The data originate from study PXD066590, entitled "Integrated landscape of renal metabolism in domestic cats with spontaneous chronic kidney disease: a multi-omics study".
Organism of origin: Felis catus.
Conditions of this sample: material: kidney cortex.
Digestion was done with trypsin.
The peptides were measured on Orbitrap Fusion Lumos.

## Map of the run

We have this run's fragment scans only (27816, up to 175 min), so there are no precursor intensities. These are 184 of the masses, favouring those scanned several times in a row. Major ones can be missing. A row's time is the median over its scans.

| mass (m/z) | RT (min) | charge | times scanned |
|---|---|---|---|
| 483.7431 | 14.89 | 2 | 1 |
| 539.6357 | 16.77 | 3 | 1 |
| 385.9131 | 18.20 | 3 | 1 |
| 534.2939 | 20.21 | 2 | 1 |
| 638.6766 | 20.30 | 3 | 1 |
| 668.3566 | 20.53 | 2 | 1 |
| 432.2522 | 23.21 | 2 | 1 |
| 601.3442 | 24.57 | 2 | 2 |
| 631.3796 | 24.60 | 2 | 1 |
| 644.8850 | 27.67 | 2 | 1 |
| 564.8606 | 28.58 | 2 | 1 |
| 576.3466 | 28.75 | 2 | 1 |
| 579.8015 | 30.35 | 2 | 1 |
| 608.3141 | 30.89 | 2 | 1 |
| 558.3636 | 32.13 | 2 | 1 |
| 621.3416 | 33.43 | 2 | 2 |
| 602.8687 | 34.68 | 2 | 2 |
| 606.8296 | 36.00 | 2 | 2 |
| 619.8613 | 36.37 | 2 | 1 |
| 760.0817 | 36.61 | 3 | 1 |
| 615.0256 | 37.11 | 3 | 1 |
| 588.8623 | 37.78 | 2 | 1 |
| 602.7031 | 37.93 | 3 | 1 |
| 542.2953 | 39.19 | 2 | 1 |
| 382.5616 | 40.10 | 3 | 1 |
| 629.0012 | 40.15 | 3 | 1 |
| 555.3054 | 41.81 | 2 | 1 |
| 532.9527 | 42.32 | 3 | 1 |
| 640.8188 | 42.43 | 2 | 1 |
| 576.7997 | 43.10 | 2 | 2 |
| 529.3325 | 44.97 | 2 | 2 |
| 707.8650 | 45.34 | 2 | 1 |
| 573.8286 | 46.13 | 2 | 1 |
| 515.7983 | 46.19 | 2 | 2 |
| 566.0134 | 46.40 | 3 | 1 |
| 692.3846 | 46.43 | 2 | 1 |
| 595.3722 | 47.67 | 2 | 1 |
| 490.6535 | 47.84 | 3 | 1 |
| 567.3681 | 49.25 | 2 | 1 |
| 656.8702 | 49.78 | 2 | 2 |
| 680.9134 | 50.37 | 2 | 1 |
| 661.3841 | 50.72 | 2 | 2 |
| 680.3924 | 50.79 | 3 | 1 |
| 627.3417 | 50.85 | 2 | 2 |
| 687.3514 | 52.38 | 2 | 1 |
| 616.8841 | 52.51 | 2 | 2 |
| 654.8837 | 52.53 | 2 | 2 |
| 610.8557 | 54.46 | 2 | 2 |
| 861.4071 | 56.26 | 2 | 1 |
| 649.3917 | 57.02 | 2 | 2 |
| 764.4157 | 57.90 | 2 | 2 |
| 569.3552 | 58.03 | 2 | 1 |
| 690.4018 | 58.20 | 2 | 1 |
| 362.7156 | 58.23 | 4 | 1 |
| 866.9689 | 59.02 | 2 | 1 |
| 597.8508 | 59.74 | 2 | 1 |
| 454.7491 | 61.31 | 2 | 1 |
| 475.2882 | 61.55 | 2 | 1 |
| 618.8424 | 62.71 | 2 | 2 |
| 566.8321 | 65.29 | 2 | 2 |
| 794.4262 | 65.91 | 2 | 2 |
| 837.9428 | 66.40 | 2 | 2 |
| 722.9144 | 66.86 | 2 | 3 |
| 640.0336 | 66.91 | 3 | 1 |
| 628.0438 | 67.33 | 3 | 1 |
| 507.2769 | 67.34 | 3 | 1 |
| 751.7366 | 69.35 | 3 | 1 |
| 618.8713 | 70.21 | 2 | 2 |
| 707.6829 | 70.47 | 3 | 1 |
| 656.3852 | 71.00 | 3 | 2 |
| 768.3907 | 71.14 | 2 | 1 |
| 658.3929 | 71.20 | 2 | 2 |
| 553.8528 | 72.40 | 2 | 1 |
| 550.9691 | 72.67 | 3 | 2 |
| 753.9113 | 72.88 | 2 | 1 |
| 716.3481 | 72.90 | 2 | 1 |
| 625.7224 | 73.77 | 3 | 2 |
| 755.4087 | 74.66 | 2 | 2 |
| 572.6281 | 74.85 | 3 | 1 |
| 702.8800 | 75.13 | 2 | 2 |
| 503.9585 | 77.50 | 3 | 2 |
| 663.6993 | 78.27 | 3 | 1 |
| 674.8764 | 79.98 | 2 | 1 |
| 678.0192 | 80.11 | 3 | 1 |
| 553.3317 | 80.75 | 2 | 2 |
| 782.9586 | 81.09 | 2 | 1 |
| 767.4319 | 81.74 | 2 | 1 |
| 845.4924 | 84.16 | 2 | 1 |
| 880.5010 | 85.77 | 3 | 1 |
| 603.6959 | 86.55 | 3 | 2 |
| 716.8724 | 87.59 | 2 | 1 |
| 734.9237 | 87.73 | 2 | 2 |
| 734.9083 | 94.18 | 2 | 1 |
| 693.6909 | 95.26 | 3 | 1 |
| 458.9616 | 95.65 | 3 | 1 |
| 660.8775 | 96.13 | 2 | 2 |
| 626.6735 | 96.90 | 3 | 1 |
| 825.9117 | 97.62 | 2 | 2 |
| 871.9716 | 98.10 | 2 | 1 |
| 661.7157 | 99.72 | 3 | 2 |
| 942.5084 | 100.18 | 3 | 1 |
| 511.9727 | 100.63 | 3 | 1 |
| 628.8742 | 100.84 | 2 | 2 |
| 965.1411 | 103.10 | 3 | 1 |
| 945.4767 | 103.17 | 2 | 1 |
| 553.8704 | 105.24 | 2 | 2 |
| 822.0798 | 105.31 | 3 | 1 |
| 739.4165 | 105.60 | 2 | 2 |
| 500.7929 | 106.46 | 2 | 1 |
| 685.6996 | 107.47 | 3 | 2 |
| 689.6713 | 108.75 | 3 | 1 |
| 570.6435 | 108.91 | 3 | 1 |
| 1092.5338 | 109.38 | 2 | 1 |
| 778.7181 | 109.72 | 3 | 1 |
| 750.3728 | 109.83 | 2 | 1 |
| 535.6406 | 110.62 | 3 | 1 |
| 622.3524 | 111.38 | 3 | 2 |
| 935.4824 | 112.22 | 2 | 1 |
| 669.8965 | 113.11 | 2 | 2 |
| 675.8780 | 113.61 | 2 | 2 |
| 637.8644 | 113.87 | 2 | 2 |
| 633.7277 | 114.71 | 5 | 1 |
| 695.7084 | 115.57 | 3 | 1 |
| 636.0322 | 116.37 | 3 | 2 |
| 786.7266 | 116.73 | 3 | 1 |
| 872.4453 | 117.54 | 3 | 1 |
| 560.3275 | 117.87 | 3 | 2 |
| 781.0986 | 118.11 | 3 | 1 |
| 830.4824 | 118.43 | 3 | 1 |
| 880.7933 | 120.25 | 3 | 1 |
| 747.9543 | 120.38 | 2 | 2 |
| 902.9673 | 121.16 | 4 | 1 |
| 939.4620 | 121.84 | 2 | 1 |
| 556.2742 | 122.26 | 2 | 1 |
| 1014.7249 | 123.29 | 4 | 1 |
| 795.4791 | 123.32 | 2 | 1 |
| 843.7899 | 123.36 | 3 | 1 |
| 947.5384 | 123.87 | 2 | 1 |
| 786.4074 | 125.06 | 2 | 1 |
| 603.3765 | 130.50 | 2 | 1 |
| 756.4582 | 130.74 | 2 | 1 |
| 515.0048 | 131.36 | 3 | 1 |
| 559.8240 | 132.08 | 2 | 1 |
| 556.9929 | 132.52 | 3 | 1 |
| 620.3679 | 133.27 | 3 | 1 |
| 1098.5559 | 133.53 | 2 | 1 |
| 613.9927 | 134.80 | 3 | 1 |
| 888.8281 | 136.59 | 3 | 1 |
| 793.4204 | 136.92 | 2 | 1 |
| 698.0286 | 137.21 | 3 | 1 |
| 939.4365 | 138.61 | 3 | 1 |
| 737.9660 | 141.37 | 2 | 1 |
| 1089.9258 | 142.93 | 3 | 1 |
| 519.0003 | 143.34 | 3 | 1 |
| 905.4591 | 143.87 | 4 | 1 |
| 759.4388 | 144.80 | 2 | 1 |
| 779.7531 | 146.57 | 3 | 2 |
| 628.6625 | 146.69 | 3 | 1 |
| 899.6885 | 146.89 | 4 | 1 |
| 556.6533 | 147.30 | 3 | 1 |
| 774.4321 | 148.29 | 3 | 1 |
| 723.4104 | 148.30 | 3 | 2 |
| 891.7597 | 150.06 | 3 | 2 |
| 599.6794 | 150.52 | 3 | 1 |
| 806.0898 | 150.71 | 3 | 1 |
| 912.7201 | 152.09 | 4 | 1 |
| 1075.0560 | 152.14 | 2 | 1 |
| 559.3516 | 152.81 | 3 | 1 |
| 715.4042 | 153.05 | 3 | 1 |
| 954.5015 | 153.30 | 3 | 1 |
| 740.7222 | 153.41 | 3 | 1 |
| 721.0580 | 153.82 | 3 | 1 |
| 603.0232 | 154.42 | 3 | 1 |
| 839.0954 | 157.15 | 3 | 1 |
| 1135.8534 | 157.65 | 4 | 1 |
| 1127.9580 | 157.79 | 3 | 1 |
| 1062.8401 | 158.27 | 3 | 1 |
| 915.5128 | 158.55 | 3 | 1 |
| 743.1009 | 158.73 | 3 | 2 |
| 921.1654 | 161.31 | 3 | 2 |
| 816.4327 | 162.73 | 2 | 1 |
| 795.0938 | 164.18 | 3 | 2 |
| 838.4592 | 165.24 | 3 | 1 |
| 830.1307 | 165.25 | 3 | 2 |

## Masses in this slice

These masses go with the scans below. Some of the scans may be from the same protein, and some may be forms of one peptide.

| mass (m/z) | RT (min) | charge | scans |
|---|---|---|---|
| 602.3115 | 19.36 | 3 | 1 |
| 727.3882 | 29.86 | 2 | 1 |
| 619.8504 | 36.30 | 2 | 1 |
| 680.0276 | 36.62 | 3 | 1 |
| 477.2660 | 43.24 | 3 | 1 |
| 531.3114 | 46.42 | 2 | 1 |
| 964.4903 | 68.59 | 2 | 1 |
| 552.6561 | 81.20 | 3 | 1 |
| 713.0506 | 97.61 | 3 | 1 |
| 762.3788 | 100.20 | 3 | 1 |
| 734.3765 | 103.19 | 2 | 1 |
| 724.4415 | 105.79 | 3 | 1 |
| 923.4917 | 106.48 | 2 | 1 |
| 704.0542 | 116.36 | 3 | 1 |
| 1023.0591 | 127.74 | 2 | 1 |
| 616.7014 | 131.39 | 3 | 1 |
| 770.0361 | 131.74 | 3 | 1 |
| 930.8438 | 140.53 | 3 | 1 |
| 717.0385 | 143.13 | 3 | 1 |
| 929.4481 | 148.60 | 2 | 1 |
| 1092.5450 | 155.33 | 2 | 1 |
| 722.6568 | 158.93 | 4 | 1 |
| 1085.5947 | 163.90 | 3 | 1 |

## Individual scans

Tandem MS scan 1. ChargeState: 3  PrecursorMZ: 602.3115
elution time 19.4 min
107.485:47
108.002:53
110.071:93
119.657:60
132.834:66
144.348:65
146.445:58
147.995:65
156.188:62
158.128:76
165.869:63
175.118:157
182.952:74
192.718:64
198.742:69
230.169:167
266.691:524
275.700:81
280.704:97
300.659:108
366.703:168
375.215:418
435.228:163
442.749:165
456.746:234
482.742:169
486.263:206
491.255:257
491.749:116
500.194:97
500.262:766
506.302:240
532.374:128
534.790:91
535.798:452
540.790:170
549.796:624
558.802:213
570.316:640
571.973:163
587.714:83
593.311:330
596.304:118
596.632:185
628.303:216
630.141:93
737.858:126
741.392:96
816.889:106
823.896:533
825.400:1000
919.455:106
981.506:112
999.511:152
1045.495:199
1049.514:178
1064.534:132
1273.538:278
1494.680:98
Putative peptide: [+229.1629]-TC[+57.0215]HIQEC[+57.0215]DK[+229.1629]R
Reliability: 99%
Close rivals: none
Source protein: Thrombospondin 1 (THBS1, A0ABI7YQD1)
Fragment assignments: imm H at 110.07, y1 at 175.12, tag ion at 230.17, y2(2+) at 266.69, b5(2+) at 435.23, b2 at 491.26, y2 at 532.37, precursor-H2O(3+) at 596.30, precursor-NH3(3+) at 596.63, b3 at 628.30, y9(2+) at 737.86, b4 at 741.39, y5-NH3 at 919.46, y6 at 1064.53, b8 at 1273.54

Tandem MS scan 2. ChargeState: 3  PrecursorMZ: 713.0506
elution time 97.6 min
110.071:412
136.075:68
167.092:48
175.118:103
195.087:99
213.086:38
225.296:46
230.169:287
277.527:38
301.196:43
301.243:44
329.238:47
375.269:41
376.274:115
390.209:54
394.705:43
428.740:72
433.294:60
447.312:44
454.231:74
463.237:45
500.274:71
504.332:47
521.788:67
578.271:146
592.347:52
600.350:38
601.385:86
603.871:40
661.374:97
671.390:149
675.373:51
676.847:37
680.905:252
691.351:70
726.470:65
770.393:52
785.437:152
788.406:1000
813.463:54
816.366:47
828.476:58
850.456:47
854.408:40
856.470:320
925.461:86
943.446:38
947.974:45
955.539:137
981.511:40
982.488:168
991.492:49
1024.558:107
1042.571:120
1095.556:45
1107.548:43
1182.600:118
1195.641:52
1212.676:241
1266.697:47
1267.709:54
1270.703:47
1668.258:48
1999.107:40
Putative peptide: [+229.1629]-VNIN[+0.9840]GGAVSLGHPIGMSGAR
Reliability: 90%
Close rivals: [+229.1629]-VN[+0.9840]INGGAVSLGHPIGMSGAR, probability 10%
Source protein: Acetyl-CoA acetyltransferase, mitochondrial (ACAT1, A0ABI7XE45)
Fragment assignments, taking the likeliest candidate: imm H at 110.07, internal-GH-CO at 167.09, y1 at 175.12, internal-GH at 195.09, tag ion at 230.17, a1 at 301.24, b1 at 329.24, y4 at 390.21, y8(2+) at 394.71, y9-H2O(2+) at 454.23, y9(2+) at 463.24, y6 at 578.27, b4 at 671.39, b12(2+) at 675.37, y7 at 691.35, y8-H2O at 770.39, b6 at 785.44, y8 at 788.41, a7 at 828.48, b7 at 856.47, y9 at 925.46, b8 at 955.54, y10 at 982.49, b9-H2O at 1024.56, b9 at 1042.57, y12 at 1182.60, b11-NH3 at 1195.64, b11 at 1212.68

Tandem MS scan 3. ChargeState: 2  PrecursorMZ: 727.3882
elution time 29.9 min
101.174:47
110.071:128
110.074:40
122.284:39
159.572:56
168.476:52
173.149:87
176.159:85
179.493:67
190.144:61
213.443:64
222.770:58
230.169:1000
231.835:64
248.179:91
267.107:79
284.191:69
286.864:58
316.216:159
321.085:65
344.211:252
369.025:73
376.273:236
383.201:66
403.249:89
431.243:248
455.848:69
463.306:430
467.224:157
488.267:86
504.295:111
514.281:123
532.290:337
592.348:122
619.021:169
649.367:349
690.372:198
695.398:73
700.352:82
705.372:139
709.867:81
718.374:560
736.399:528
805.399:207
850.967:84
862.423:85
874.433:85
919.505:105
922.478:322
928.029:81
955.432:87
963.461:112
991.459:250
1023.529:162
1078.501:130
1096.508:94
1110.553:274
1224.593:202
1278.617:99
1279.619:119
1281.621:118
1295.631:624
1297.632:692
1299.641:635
Putative peptide: [+229.1629]-NSTWSGESK[+229.1629]
Reliability: 99%
Close rivals: none
Source protein: Nucleolin (NCL, A0ABI7ZIZ4)
Fragment assignments: tag ion at 230.17, a1 at 316.22, b1 at 344.21, y1 at 376.27, a2 at 403.25, b2 at 431.24, y2 at 463.31, a3 at 504.30, b3-H2O at 514.28, b3 at 532.29, y3 at 592.35, y4 at 649.37, a4 at 690.37, b4-H2O at 700.35, b4 at 718.37, y5 at 736.40, b5 at 805.40, b6 at 862.42, y6 at 922.48, b7 at 991.46, y7 at 1023.53, b8 at 1078.50, y8 at 1110.55

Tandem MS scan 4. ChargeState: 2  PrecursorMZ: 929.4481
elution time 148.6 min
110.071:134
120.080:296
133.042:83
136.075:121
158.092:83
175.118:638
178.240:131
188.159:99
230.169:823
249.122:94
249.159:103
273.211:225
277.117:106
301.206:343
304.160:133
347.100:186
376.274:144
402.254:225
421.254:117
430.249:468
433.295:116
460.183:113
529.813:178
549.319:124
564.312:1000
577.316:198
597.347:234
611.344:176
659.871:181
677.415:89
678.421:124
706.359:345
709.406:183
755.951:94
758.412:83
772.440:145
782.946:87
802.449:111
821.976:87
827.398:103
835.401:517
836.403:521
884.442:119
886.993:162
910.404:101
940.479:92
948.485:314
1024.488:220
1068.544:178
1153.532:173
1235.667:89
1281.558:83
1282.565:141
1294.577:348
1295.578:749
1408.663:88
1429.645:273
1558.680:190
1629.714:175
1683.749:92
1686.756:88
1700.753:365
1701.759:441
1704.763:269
Putative peptide: [+229.1629]-AEFEELC[+57.0215]ADLFER
Reliability: 99%
Close rivals: none
Source protein: Hypoxia up-regulated protein 1 (HYOU1, A0ABI7ZPE1)
Fragment assignments: imm F at 120.08, imm C(cam) at 133.04, y1-NH3 at 158.09, y1 at 175.12, tag ion at 230.17, a1 at 273.21, b1 at 301.21, y2 at 304.16, internal-C[+57.0215]AD at 347.10, a2 at 402.25, b2 at 430.25, internal-LC[+57.0215]AD at 460.18, a3 at 549.32, y4 at 564.31, b3 at 577.32, b4 at 706.36, b5 at 835.40, b5 isotope at 836.40, y7 at 910.40, b6 at 948.49, b9 at 1294.58

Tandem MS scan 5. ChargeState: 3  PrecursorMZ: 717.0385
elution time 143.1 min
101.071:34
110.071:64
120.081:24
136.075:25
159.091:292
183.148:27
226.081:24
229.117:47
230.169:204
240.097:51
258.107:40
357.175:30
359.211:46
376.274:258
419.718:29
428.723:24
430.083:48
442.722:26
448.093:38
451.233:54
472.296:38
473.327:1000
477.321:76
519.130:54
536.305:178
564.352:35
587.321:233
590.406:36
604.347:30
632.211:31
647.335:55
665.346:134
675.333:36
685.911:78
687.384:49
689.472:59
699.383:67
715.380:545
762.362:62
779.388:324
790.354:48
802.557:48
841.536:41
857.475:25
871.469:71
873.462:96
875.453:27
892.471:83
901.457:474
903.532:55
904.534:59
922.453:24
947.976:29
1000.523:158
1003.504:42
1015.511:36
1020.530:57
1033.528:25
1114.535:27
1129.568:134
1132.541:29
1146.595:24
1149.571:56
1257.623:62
Putative peptide: [+229.1629]-ELDQWVEQLNEC[+57.0215]K[+229.1629]
Reliability: 99%
Close rivals: none
Source protein: a variant or close relative of Serine/threonine-protein phosphatase (PPP2CA, A0ABI7Y092)
Fragment assignments: imm Q at 101.07, imm W at 159.09, internal-LD at 229.12, tag ion at 230.17, internal-EQ-H2O at 240.10, internal-EQ at 258.11, internal-LDQ at 357.18, b1 at 359.21, y1 at 376.27, b2 at 472.30, y2 at 536.31, b3 at 587.32, y3-H2O at 647.34, y3 at 665.35, a4 at 687.38, b4 at 715.38, y4-NH3 at 762.36, y4 at 779.39, a5 at 873.46, y5-NH3 at 875.45, y5 at 892.47, b5 at 901.46, b6 at 1000.52, y6-NH3 at 1003.50, y6 at 1020.53, b7 at 1129.57, y7-NH3 at 1132.54, y7 at 1149.57, b8 at 1257.62

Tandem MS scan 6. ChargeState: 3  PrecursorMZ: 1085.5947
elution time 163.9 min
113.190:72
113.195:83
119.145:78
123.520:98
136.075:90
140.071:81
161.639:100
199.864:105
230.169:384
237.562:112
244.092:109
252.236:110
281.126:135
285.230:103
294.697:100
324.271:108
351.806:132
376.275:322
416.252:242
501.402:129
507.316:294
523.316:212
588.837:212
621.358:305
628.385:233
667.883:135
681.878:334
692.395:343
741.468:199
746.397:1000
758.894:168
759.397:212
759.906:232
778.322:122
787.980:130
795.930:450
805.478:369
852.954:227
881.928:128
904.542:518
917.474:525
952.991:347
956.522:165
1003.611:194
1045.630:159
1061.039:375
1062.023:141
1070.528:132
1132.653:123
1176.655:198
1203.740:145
Putative peptide: [+229.1629]-K[+229.1629]EDITMWEVNEAFSLVVLANMK[+229.1629]
Reliability: 99%
Close rivals: none
Source protein: Acetyl-CoA acetyltransferase, mitochondrial (ACAT1, A0ABI7XE45)
Fragment assignments: tag ion at 230.17, internal-NE at 244.09, y1 at 376.28, b3(2+) at 416.25, y2 at 507.32, b5(2+) at 523.32, b6(2+) at 588.84, y3 at 621.36, b7(2+) at 681.88, y4 at 692.40, b8(2+) at 746.40, b9(2+) at 795.93, y5 at 805.48, b10(2+) at 852.95, y6 at 904.54, b11(2+) at 917.47, b12(2+) at 952.99, y7 at 1003.61, b5 at 1045.63, b14-H2O(2+) at 1061.04, b6 at 1176.66, y9 at 1203.74

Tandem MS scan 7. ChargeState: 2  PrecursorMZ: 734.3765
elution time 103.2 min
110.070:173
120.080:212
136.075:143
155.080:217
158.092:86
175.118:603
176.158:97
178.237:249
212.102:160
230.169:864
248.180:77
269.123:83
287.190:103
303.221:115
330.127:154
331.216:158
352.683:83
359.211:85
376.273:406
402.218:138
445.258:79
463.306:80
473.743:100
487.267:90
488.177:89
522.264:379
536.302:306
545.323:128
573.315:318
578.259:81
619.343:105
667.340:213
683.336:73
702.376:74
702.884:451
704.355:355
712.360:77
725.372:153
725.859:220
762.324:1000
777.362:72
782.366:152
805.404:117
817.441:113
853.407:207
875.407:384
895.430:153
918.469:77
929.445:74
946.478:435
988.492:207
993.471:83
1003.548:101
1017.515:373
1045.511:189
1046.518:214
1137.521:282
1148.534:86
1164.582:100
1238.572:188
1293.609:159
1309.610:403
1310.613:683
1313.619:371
Putative peptide: [+229.1629]-TNQMLEAFER
Reliability: 99%
Close rivals: none
Source protein: N-acetylneuraminate lyase (NPL, A0ABI7WEC0)
Fragment assignments: imm F at 120.08, y1-NH3 at 158.09, y1 at 175.12, tag ion at 230.17, a1 at 303.22, b1 at 331.22, b2 at 445.26, y4 at 522.26, a3 at 545.32, b3 at 573.32, b4 at 704.36, precursor-H2O(2+) at 725.37, precursor-NH3(2+) at 725.86, b5 at 817.44, y7 at 895.43, b6-NH3 at 929.45, b6 at 946.48, b7 at 1017.52, y9 at 1137.52, b8 at 1164.58

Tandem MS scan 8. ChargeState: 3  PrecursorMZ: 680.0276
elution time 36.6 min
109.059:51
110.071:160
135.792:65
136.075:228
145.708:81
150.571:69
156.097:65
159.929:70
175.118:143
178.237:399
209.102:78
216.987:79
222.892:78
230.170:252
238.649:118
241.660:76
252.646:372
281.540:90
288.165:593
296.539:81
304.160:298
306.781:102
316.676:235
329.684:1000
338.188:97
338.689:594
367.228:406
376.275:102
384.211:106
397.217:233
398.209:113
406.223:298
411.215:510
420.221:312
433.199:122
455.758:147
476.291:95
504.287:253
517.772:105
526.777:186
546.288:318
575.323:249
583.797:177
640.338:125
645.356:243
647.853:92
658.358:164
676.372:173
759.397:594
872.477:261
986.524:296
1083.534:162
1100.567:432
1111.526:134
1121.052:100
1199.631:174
Putative peptide: [+229.1629]-HHATYVNNLNVLEER
Reliability: 99%
Close rivals: none
Source protein: Superoxide dismutase (SOD2, A0ABI7Z3P6)
Fragment assignments: imm H at 110.07, imm Y at 136.08, y1 at 175.12, internal-HA at 209.10, tag ion at 230.17, b2(2+) at 252.65, b3(2+) at 288.17, y2 at 304.16, b4-H2O(2+) at 329.68, b4(2+) at 338.69, b1 at 367.23, b5-H2O(2+) at 411.22, b5(2+) at 420.22, y3 at 433.20, a2 at 476.29, b2 at 504.29, b7-H2O(2+) at 517.77, b7(2+) at 526.78, y4 at 546.29, b3 at 575.32, b8(2+) at 583.80, b9(2+) at 640.34, y5 at 645.36, b4-H2O at 658.36, b4 at 676.37, y6 at 759.40, y7 at 872.48, y8 at 986.52, y9-NH3 at 1083.53, y9 at 1100.57, y10 at 1199.63

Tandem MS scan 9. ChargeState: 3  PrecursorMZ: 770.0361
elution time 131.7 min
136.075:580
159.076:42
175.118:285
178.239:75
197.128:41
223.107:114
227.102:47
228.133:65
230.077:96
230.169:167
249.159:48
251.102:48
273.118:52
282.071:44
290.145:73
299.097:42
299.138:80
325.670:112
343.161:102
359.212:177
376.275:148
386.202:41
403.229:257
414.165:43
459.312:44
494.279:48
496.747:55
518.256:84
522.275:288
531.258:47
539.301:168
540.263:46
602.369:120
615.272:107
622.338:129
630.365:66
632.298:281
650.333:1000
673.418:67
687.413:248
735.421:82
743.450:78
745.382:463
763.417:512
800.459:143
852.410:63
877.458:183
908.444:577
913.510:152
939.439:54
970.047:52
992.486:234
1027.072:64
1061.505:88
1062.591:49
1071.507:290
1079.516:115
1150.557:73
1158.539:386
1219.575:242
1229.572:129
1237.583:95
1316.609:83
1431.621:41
Putative peptide: [+229.1629]-EYQLNDSASYYLNDLDR
Reliability: 99%
Close rivals: none
Source protein: a variant or close relative of Guanine nucleotide-binding protein G(i) subunit alpha-2 (GNAI2, A0ABI8ARD0)
Fragment assignments: imm Y at 136.08, internal-SA at 159.08, y1 at 175.12, internal-SY-CO at 223.11, internal-LN at 228.13, internal-ND at 230.08, tag ion at 230.17, internal-SY at 251.10, y2-NH3 at 273.12, y2 at 290.15, internal-LND at 343.16, b1 at 359.21, y3-NH3 at 386.20, y3 at 403.23, internal-SYY at 414.17, a2 at 494.28, y4 at 518.26, b2 at 522.28, y5-NH3 at 615.27, a3 at 622.34, y5 at 632.30, b3 at 650.33, a4 at 735.42, y6 at 745.38, b4 at 763.42, b5 at 877.46, y7 at 908.44, b6 at 992.49, b7-H2O at 1061.51, y8 at 1071.51, b7 at 1079.52, b8 at 1150.56, y9 at 1158.54, b9-H2O at 1219.58, y10 at 1229.57, b9 at 1237.58, y11 at 1316.61

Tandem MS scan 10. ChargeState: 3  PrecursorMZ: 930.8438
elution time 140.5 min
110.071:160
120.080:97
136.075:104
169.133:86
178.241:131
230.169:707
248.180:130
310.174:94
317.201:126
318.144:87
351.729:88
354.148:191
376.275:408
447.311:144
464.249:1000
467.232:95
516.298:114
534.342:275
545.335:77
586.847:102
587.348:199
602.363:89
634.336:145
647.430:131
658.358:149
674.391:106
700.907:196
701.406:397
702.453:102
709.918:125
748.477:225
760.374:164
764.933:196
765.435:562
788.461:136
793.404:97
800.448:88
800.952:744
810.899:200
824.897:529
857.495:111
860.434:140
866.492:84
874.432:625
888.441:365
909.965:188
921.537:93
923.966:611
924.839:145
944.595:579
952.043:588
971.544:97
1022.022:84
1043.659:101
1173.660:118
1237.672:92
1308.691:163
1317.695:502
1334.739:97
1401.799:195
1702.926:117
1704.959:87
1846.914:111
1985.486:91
Putative peptide: [+229.1629]-SQAAWDAGRFAEEVVPVTISAK[+229.1629]
Reliability: 99%
Close rivals: none
Source protein: Acetyl-CoA acetyltransferase, mitochondrial (ACAT1, A0ABI7XE45)
Fragment assignments: imm F at 120.08, tag ion at 230.17, b1 at 317.20, y1 at 376.28, y2 at 447.31, b3 at 516.30, y3 at 534.34, y4 at 647.43, y11(2+) at 700.91, y5 at 748.48, b12(2+) at 760.37, y13-H2O(2+) at 800.95, b13(2+) at 824.90, b14(2+) at 874.43, b6 at 888.44, b15(2+) at 923.97, precursor-H2O(3+) at 924.84, y7 at 944.60, y16(2+) at 952.04, b17(2+) at 1022.02, y8 at 1043.66, y21(2+) at 1237.67, b15 at 1846.91

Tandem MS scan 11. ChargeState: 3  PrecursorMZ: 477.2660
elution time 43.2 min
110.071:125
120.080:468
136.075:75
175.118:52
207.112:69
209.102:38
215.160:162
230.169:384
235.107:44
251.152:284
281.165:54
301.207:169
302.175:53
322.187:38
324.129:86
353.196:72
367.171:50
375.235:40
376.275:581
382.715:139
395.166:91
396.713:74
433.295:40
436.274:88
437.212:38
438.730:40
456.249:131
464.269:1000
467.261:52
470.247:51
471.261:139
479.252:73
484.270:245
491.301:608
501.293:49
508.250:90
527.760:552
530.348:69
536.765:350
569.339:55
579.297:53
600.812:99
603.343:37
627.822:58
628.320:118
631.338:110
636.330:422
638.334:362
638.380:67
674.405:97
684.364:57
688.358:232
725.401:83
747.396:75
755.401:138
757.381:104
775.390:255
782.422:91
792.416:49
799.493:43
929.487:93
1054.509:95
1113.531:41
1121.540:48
Putative peptide: [+229.1629]-RDFGSFDK[+229.1629]
Reliability: 99%
Close rivals: none
Source protein: Superoxide dismutase (SOD2, A0ABI7Z3P6)
Fragment assignments: imm F at 120.08, internal-SF-CO at 207.11, tag ion at 230.17, internal-SF at 235.11, b2(2+) at 251.15, b4(2+) at 353.20, y1 at 376.28, b5(2+) at 396.71, b6(2+) at 470.25, precursor-H2O(3+) at 471.26, b2-NH3 at 484.27, y2 at 491.30, b2 at 501.29, b7(2+) at 527.76, b3-NH3 at 631.34, b4-NH3 at 688.36, y4 at 725.40, b5-NH3 at 775.39, y5 at 782.42, b5 at 792.42, y6 at 929.49, b7 at 1054.51

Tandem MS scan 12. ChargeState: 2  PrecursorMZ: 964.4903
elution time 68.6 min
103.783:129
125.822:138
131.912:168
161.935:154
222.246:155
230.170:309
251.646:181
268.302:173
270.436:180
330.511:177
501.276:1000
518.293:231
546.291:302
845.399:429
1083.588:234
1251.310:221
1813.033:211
Putative peptide: [+229.1629]-MGQPSDPTAVVDPQTR
Reliability: 60%
Close rivals: none
Source protein: Choline dehydrogenase (CHDH, A0ABI7ZAN6), if the peptide is right
Fragment assignments: tag ion at 230.17, y4 at 501.28, a3 at 518.29, b3 at 546.29, b6 at 845.40, y10 at 1083.59

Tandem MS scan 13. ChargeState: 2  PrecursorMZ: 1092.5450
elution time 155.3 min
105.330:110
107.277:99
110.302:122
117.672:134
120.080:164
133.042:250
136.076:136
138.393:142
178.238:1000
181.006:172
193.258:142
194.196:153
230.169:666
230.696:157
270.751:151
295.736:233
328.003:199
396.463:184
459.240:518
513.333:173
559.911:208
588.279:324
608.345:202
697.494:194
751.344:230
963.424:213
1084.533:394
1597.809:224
Putative peptide: [+229.1629]-NDEYETLFNMVVEVPR
Reliability: 60%
Close rivals: none
Source protein: inorganic diphosphatase (PPA2, A0ABI7ZF46), if the peptide is right
Fragment assignments: imm F at 120.08, imm Y at 136.08, tag ion at 230.17, b2 at 459.24, b3 at 588.28, b4 at 751.34, b6-H2O at 963.42

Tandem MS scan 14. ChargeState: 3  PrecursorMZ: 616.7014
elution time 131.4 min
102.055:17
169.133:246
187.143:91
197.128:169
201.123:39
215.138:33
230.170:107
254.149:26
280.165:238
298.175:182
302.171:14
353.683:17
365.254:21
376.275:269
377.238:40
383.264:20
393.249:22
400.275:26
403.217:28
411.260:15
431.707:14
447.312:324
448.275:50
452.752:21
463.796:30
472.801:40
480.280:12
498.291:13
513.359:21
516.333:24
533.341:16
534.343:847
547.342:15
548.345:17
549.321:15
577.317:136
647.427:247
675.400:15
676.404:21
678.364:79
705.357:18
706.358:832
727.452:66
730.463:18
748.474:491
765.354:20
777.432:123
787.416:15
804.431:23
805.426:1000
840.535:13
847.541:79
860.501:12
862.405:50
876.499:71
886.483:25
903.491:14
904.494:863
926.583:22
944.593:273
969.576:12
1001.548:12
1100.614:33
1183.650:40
Against scan 10, this peptide measures about 942.43 Da lighter. Shared peaks include that scan's y1, y2, y3, y4, y5 and y7. Shifted by that mass: that scan's b15 to 904.49 (b6 here).
Putative peptide: [+229.1629]-FAEEVVPVTISAK[+229.1629]
Reliability: 99%
Close rivals: none
Source protein: Acetyl-CoA acetyltransferase, mitochondrial (ACAT1, A0ABI7XE45)
Fragment assignments: imm E at 102.06, internal-VP-CO at 169.13, internal-TI-CO at 187.14, internal-VP at 197.13, internal-VT at 201.12, internal-TI at 215.14, tag ion at 230.17, internal-PVT-H2O at 280.17, internal-PVT at 298.18, internal-TIS at 302.17, y1 at 376.28, b1 at 377.24, internal-PVTI at 411.26, y2 at 447.31, b2 at 448.28, y7-H2O(2+) at 463.80, y7(2+) at 472.80, internal-PVTIS at 498.29, y3-H2O at 516.33, y3 at 534.34, a3 at 549.32, b3 at 577.32, y4 at 647.43, a4 at 678.36, b4 at 706.36, y5-H2O at 730.46, y5 at 748.47, a5 at 777.43, b5-H2O at 787.42, b5 at 805.43, y6 at 847.54, a6 at 876.50, b6-H2O at 886.48, b6 at 904.49, y7-H2O at 926.58, y7 at 944.59, b7 at 1001.55, b8 at 1100.61, b9-H2O at 1183.65

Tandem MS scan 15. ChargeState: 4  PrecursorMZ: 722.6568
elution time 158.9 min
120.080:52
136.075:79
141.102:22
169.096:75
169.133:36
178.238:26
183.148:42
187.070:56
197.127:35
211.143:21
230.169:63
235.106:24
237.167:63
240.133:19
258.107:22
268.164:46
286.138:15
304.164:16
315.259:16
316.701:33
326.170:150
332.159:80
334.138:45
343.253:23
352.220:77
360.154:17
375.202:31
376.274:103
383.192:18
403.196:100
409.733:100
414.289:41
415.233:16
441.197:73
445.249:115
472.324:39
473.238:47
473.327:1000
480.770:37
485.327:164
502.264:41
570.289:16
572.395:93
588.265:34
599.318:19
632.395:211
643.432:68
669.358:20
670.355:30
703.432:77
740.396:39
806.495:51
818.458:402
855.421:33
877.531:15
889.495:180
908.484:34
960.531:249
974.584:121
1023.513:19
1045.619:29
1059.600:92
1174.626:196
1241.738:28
Putative peptide: [+229.1629]-IAAFADAAVDPIDFPVAPAYAVPK[+229.1629]
Reliability: 99%
Close rivals: none
Source protein: Acetyl-CoA acetyltransferase, mitochondrial (ACAT1, A0ABI7XE45)
Fragment assignments: imm F at 120.08, imm Y at 136.08, internal-AP-CO at 141.10, internal-AP at 169.10, internal-PV-CO at 169.13, internal-PI-CO at 183.15, internal-AD at 187.07, internal-PV at 197.13, internal-PI at 211.14, tag ion at 230.17, internal-AY at 235.11, y2(2+) at 237.17, internal-APA at 240.13, internal-ADA at 258.11, internal-PVA at 268.16, internal-AVD at 286.14, a1 at 315.26, internal-DPI at 326.17, internal-PAY at 332.16, internal-FAD at 334.14, b1 at 343.25, internal-DFP at 360.15, y1 at 376.27, internal-AVDP at 383.19, internal-APAY at 403.20, b2 at 414.29, internal-FPVA at 415.23, internal-DPID at 441.20, internal-PIDF at 473.24, y2 at 473.33, b3 at 485.33, internal-PAYAV at 502.26, internal-PIDFP at 570.29, y3 at 572.40, internal-PVAPAY at 599.32, b4 at 632.40, y4 at 643.43, internal-PIDFPV at 669.36, b5 at 703.43, y5 at 806.50, b6 at 818.46, y6 at 877.53, b7 at 889.50, b8 at 960.53, y7 at 974.58, y8 at 1045.62, b9 at 1059.60, b10 at 1174.63, y10 at 1241.74

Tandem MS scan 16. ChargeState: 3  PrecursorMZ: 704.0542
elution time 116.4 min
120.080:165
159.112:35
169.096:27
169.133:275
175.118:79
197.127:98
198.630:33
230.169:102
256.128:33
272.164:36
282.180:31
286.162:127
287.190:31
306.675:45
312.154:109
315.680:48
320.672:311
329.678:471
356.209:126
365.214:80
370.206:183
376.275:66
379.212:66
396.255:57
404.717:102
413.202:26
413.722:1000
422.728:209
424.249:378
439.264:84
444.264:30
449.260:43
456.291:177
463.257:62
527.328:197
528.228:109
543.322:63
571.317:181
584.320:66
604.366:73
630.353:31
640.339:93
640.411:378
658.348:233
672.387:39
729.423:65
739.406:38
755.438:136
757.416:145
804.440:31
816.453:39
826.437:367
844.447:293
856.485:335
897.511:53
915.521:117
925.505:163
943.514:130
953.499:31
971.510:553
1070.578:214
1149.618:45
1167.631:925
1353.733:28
Putative peptide: [+229.1629]-GHFSVSVPVDTDIAPIAR
Reliability: 99%
Close rivals: none
Source protein: Alpha-2-macroglobulin (A2M, A0ABI7YCN6)
Fragment assignments: imm F at 120.08, internal-AP at 169.10, internal-VP-CO at 169.13, y1 at 175.12, internal-VP at 197.13, tag ion at 230.17, internal-IAP at 282.18, b3(2+) at 286.16, b1 at 287.19, internal-PVD at 312.15, b4-H2O(2+) at 320.67, b4(2+) at 329.68, b5-H2O(2+) at 370.21, b5(2+) at 379.21, a2 at 396.26, internal-PVDT at 413.20, b6-H2O(2+) at 413.72, b6(2+) at 422.73, b2 at 424.25, y4-NH3 at 439.26, y4 at 456.29, b7-H2O(2+) at 463.26, y5 at 527.33, internal-PVDTD at 528.23, a3 at 543.32, b3 at 571.32, y11(2+) at 584.32, a4 at 630.35, b4-H2O at 640.34, y6 at 640.41, b4 at 658.35, a5 at 729.42, b5-H2O at 739.41, y7 at 755.44, b5 at 757.42, a6 at 816.45, b6-H2O at 826.44, b6 at 844.45, y8 at 856.49, a7 at 915.52, b7-H2O at 925.51, b7 at 943.51, y9-H2O at 953.50, y9 at 971.51, y10 at 1070.58, y11-H2O at 1149.62, y11 at 1167.63, y13 at 1353.73

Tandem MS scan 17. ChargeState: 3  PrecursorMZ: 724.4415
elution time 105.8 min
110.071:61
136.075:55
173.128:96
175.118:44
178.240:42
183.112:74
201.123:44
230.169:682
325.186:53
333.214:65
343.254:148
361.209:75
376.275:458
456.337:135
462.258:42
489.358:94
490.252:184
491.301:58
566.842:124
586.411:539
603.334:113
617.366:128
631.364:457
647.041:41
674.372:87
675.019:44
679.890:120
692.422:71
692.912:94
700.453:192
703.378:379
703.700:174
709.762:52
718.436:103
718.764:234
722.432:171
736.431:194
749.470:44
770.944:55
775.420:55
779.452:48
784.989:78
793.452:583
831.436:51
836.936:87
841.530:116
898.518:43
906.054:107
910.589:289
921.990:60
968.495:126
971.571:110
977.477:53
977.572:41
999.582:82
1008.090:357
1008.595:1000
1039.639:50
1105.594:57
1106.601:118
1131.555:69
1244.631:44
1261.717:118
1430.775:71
Putative peptide: [+229.1629]-MEIATK[+229.1629]EPLNPIK[+229.1629]
Reliability: 99%
Close rivals: none
Source protein: inorganic diphosphatase (PPA2, A0ABI7ZF46)
Fragment assignments: tag ion at 230.17, internal-PLN at 325.19, a1 at 333.21, b1 at 361.21, y1 at 376.28, a2 at 462.26, y2 at 489.36, b2 at 490.25, b6(2+) at 566.84, y3 at 586.41, b3 at 603.33, b7(2+) at 631.36, b4 at 674.37, b8(2+) at 679.89, y4 at 700.45, precursor-H2O(3+) at 718.44, precursor-NH3(3+) at 718.76, b9(2+) at 736.43, y9(2+) at 749.47, b5 at 775.42, y10(2+) at 784.99, b10(2+) at 793.45, y11(2+) at 841.53, b12(2+) at 898.52, y12(2+) at 906.05, y6 at 910.59, y7 at 1039.64, b7 at 1261.72

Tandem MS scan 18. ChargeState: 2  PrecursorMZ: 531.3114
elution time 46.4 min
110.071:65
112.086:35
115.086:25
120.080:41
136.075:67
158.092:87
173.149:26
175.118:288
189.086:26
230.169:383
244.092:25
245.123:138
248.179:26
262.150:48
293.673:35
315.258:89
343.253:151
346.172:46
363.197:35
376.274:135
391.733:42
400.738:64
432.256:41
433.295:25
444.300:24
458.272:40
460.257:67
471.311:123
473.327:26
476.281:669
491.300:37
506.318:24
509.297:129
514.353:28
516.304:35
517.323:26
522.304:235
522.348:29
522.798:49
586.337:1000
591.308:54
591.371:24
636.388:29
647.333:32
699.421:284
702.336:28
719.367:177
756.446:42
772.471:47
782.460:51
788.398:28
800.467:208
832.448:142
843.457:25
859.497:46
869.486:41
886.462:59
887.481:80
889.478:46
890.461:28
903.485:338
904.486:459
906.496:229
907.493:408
Putative peptide: [+229.1629]-LQDLTSR
Reliability: 99%
Close rivals: none
Source protein: Hypoxia up-regulated protein 1 (HYOU1, A0ABI7ZPE1)
Fragment assignments: imm R-NH3 at 112.09, y1-NH3 at 158.09, y1 at 175.12, internal-TS at 189.09, tag ion at 230.17, internal-QD at 244.09, y2-NH3 at 245.12, y2 at 262.15, a1 at 315.26, b1 at 343.25, y3-NH3 at 346.17, y3 at 363.20, y4-H2O at 458.27, b2 at 471.31, y4 at 476.28, precursor-H2O(2+) at 522.30, precursor-NH3(2+) at 522.80, b3 at 586.34, y5 at 591.31, b4 at 699.42, y6-NH3 at 702.34, y6 at 719.37, a5 at 772.47, b5-H2O at 782.46, b5 at 800.47, b6-H2O at 869.49

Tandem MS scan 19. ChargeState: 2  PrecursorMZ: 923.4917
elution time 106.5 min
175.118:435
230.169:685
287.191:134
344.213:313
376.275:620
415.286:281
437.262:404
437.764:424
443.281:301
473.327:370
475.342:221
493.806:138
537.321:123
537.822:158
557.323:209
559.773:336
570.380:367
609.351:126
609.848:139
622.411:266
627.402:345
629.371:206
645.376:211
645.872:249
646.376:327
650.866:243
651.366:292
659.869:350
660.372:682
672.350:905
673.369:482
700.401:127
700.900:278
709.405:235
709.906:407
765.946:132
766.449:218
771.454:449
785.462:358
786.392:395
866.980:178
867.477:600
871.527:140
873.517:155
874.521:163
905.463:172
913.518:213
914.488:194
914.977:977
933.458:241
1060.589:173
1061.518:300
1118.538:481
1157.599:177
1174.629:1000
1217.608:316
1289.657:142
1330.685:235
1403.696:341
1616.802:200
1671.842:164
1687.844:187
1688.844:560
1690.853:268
Putative peptide: [+229.1629]-GGVNDNFQGVLQNVR
Reliability: 99%
Close rivals: none
Source protein: Thrombospondin 1 (THBS1, A0ABI7YQD1)
Fragment assignments: y1 at 175.12, tag ion at 230.17, b1 at 287.19, b2 at 344.21, a3 at 415.29, b3 at 443.28, b4 at 557.32, y5 at 629.37, b5 at 672.35, y7 at 785.46, b6 at 786.39, a7 at 905.46, y8 at 913.52, precursor-H2O(2+) at 914.49, precursor-NH3(2+) at 914.98, b7 at 933.46, y9 at 1060.59, b8 at 1061.52, b9 at 1118.54, y10-NH3 at 1157.60, y10 at 1174.63, b10 at 1217.61, y11 at 1289.66, b11 at 1330.69, y12 at 1403.70

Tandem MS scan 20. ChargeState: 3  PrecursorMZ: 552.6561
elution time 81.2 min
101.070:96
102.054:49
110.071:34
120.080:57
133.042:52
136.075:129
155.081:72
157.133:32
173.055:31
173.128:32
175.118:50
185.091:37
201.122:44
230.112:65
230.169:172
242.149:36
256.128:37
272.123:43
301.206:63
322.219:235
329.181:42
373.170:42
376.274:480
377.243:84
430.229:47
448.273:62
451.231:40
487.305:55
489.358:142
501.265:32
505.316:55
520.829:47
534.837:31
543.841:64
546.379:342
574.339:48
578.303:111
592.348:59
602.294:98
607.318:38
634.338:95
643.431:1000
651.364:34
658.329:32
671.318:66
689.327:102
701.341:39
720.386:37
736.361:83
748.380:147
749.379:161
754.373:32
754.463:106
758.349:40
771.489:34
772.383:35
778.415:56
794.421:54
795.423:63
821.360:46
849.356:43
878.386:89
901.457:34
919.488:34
Putative peptide: GDVTTQVALQPGLK[+229.1629]
Reliability: 99%
Close rivals: none
Source protein: Superoxide dismutase (SOD2, A0ABI7Z3P6)
Fragment assignments: imm Q at 101.07, internal-PG at 155.08, b2 at 173.06, internal-VT-CO at 173.13, internal-VT at 201.12, internal-TQ at 230.11, tag ion at 230.17, internal-LQ at 242.15, b3 at 272.12, y4(2+) at 322.22, internal-TQV at 329.18, b4 at 373.17, y1 at 376.27, internal-VTTQ at 430.23, y2 at 489.36, y3 at 546.38, y4 at 643.43, b7 at 701.34, b8-H2O at 754.37, y5-NH3 at 754.46, y5 at 771.49, b8 at 772.38

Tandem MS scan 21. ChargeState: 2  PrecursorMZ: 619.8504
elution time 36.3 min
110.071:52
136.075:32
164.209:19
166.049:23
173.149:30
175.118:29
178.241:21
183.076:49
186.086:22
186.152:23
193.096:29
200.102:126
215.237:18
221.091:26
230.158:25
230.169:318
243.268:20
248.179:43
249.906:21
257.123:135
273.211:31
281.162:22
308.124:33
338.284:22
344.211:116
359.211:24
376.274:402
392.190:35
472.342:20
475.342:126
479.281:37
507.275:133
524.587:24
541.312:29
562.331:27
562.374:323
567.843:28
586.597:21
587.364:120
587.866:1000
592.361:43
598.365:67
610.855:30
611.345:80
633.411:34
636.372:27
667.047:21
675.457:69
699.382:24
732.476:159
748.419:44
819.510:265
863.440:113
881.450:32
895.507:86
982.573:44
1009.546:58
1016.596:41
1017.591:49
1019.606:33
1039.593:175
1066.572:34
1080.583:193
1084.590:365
Putative peptide: AQGYSGLSVK[+229.1629]
Reliability: 99%
Close rivals: none
Source protein: Thrombospondin 1 (THBS1, A0ABI7YQD1)
Fragment assignments: imm Y at 136.08, b2-NH3 at 183.08, b2 at 200.10, tag ion at 230.17, b3 at 257.12, internal-GYS at 308.12, y1 at 376.27, y2 at 475.34, y3 at 562.37, y4 at 675.46, y5 at 732.48, y6 at 819.51, y7 at 982.57, y8 at 1039.59

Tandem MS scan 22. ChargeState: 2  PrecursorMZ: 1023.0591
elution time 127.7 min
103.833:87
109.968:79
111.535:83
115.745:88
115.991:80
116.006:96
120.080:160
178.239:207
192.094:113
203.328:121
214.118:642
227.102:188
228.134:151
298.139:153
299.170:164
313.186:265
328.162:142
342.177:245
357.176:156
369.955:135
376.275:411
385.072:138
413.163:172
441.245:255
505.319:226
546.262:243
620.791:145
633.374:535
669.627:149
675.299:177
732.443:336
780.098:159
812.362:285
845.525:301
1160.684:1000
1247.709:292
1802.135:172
Putative peptide: VNVQLDESPAFLVQEK[+229.1629]
Reliability: 99%
Close rivals: none
Source protein: Alpha-2-macroglobulin (A2M, A0ABI7YCN6)
Fragment assignments: imm F at 120.08, b2 at 214.12, internal-VQ at 228.13, b3 at 313.19, internal-NVQ at 342.18, internal-QLD at 357.18, y1 at 376.28, b4 at 441.25, y2 at 505.32, y3 at 633.37, y4 at 732.44, y5 at 845.53, y8 at 1160.68, y9 at 1247.71

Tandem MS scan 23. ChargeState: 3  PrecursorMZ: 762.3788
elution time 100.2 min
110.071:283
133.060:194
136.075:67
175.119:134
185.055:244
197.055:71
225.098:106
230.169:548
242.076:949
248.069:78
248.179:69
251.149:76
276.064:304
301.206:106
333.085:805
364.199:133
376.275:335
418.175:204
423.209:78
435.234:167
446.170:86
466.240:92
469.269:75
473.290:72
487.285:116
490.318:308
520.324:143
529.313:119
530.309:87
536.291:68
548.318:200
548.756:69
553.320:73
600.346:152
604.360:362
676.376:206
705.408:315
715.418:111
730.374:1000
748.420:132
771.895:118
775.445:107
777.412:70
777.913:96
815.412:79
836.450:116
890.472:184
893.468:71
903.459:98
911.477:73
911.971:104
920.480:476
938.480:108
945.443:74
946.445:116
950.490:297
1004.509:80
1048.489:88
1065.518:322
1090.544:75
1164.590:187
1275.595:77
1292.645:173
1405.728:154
Putative peptide: DC[+57.0215]GIPLSHLQVDGGMTNNK[+229.1629]
Reliability: 99%
Close rivals: none
Source protein: glycerol kinase (GK, A0ABI7YSC8)
Fragment assignments: imm H at 110.07, internal-SH at 225.10, tag ion at 230.17, a2 at 248.07, internal-HL at 251.15, b2 at 276.06, b3 at 333.09, y1 at 376.28, a4 at 418.18, internal-PLSH at 435.23, b4 at 446.17, internal-SHLQ at 466.24, y2-NH3 at 473.29, y2 at 490.32, internal-PLSHL at 548.32, y3 at 604.36, internal-PLSHLQ at 676.38, y4 at 705.41, y12(2+) at 771.90, y13(2+) at 815.41, y5 at 836.45, y6 at 893.47, y15-H2O(2+) at 911.48, y15-NH3(2+) at 911.97, y15(2+) at 920.48, y7 at 950.49, y8-NH3 at 1048.49, y8 at 1065.52, y9 at 1164.59, y10 at 1292.65, y11 at 1405.73

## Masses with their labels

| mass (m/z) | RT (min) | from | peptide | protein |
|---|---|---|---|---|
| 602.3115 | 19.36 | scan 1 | [+229.1629]-TC[+57.0215]HIQEC[+57.0215]DK[+229.1629]R | THBS1 |
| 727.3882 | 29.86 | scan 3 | [+229.1629]-NSTWSGESK[+229.1629] | NCL |
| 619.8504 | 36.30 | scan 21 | AQGYSGLSVK[+229.1629] | THBS1 |
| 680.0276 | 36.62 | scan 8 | [+229.1629]-HHATYVNNLNVLEER | SOD2 |
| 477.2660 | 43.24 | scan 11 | [+229.1629]-RDFGSFDK[+229.1629] | SOD2 |
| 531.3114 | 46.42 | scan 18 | [+229.1629]-LQDLTSR | HYOU1 |
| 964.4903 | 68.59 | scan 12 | [+229.1629]-MGQPSDPTAVVDPQTR (uncertain) | CHDH, if the peptide is right |
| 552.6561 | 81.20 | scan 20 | GDVTTQVALQPGLK[+229.1629] | SOD2 |
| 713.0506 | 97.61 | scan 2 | [+229.1629]-VNIN[+0.9840]GGAVSLGHPIGMSGAR (site uncertain) | ACAT1 |
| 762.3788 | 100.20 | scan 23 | DC[+57.0215]GIPLSHLQVDGGMTNNK[+229.1629] | glycerol kinase (A0ABI7YSC8) |
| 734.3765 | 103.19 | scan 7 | [+229.1629]-TNQMLEAFER | NPL |
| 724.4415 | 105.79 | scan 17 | [+229.1629]-MEIATK[+229.1629]EPLNPIK[+229.1629] | PPA2 |
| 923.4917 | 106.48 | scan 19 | [+229.1629]-GGVNDNFQGVLQNVR | THBS1 |
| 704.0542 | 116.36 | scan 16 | [+229.1629]-GHFSVSVPVDTDIAPIAR | A2M |
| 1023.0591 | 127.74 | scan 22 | VNVQLDESPAFLVQEK[+229.1629] | A2M |
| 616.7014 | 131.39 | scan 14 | [+229.1629]-FAEEVVPVTISAK[+229.1629] | ACAT1 |
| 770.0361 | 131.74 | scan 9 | [+229.1629]-EYQLNDSASYYLNDLDR | a variant or close relative of GNAI2 |
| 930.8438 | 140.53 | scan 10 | [+229.1629]-SQAAWDAGRFAEEVVPVTISAK[+229.1629] | ACAT1 |
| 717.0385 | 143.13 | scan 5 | [+229.1629]-ELDQWVEQLNEC[+57.0215]K[+229.1629] | a variant or close relative of PPP2CA |
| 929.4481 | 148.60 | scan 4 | [+229.1629]-AEFEELC[+57.0215]ADLFER | HYOU1 |
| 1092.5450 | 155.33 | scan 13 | [+229.1629]-NDEYETLFNMVVEVPR (uncertain) | PPA2, if the peptide is right |
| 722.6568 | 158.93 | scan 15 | [+229.1629]-IAAFADAAVDPIDFPVAPAYAVPK[+229.1629] | ACAT1 |
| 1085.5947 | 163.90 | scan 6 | [+229.1629]-K[+229.1629]EDITMWEVNEAFSLVVLANMK[+229.1629] | ACAT1 |

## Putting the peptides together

- Scans 1, 19 and 21: 3 peptides of Thrombospondin 1 (THBS1, A0ABI7YQD1). These scans cover residues 202-216, 422-431 and 1055-1064 of its 1170 residues.
- Scans 2, 6, 10, 14 and 15: 5 peptides of Acetyl-CoA acetyltransferase, mitochondrial (ACAT1, A0ABI7XE45). These scans cover residues 222-243, 312-335, 344-365 and 374-393 of its 427 residues.
- Scans 4 and 18: 2 peptides of Hypoxia up-regulated protein 1 (HYOU1, A0ABI7ZPE1). These scans cover residues 346-358 and 723-729 of its 1000 residues.
- Scans 8, 11 and 20: 3 peptides of Superoxide dismutase (SOD2, A0ABI7Z3P6). These scans cover residues 54-68, 76-89 and 123-130 of its 230 residues.
- Scans 16 and 22: 2 peptides of Alpha-2-macroglobulin (A2M, A0ABI7YCN6). These scans cover residues 511-528 and 816-831 of its 1464 residues.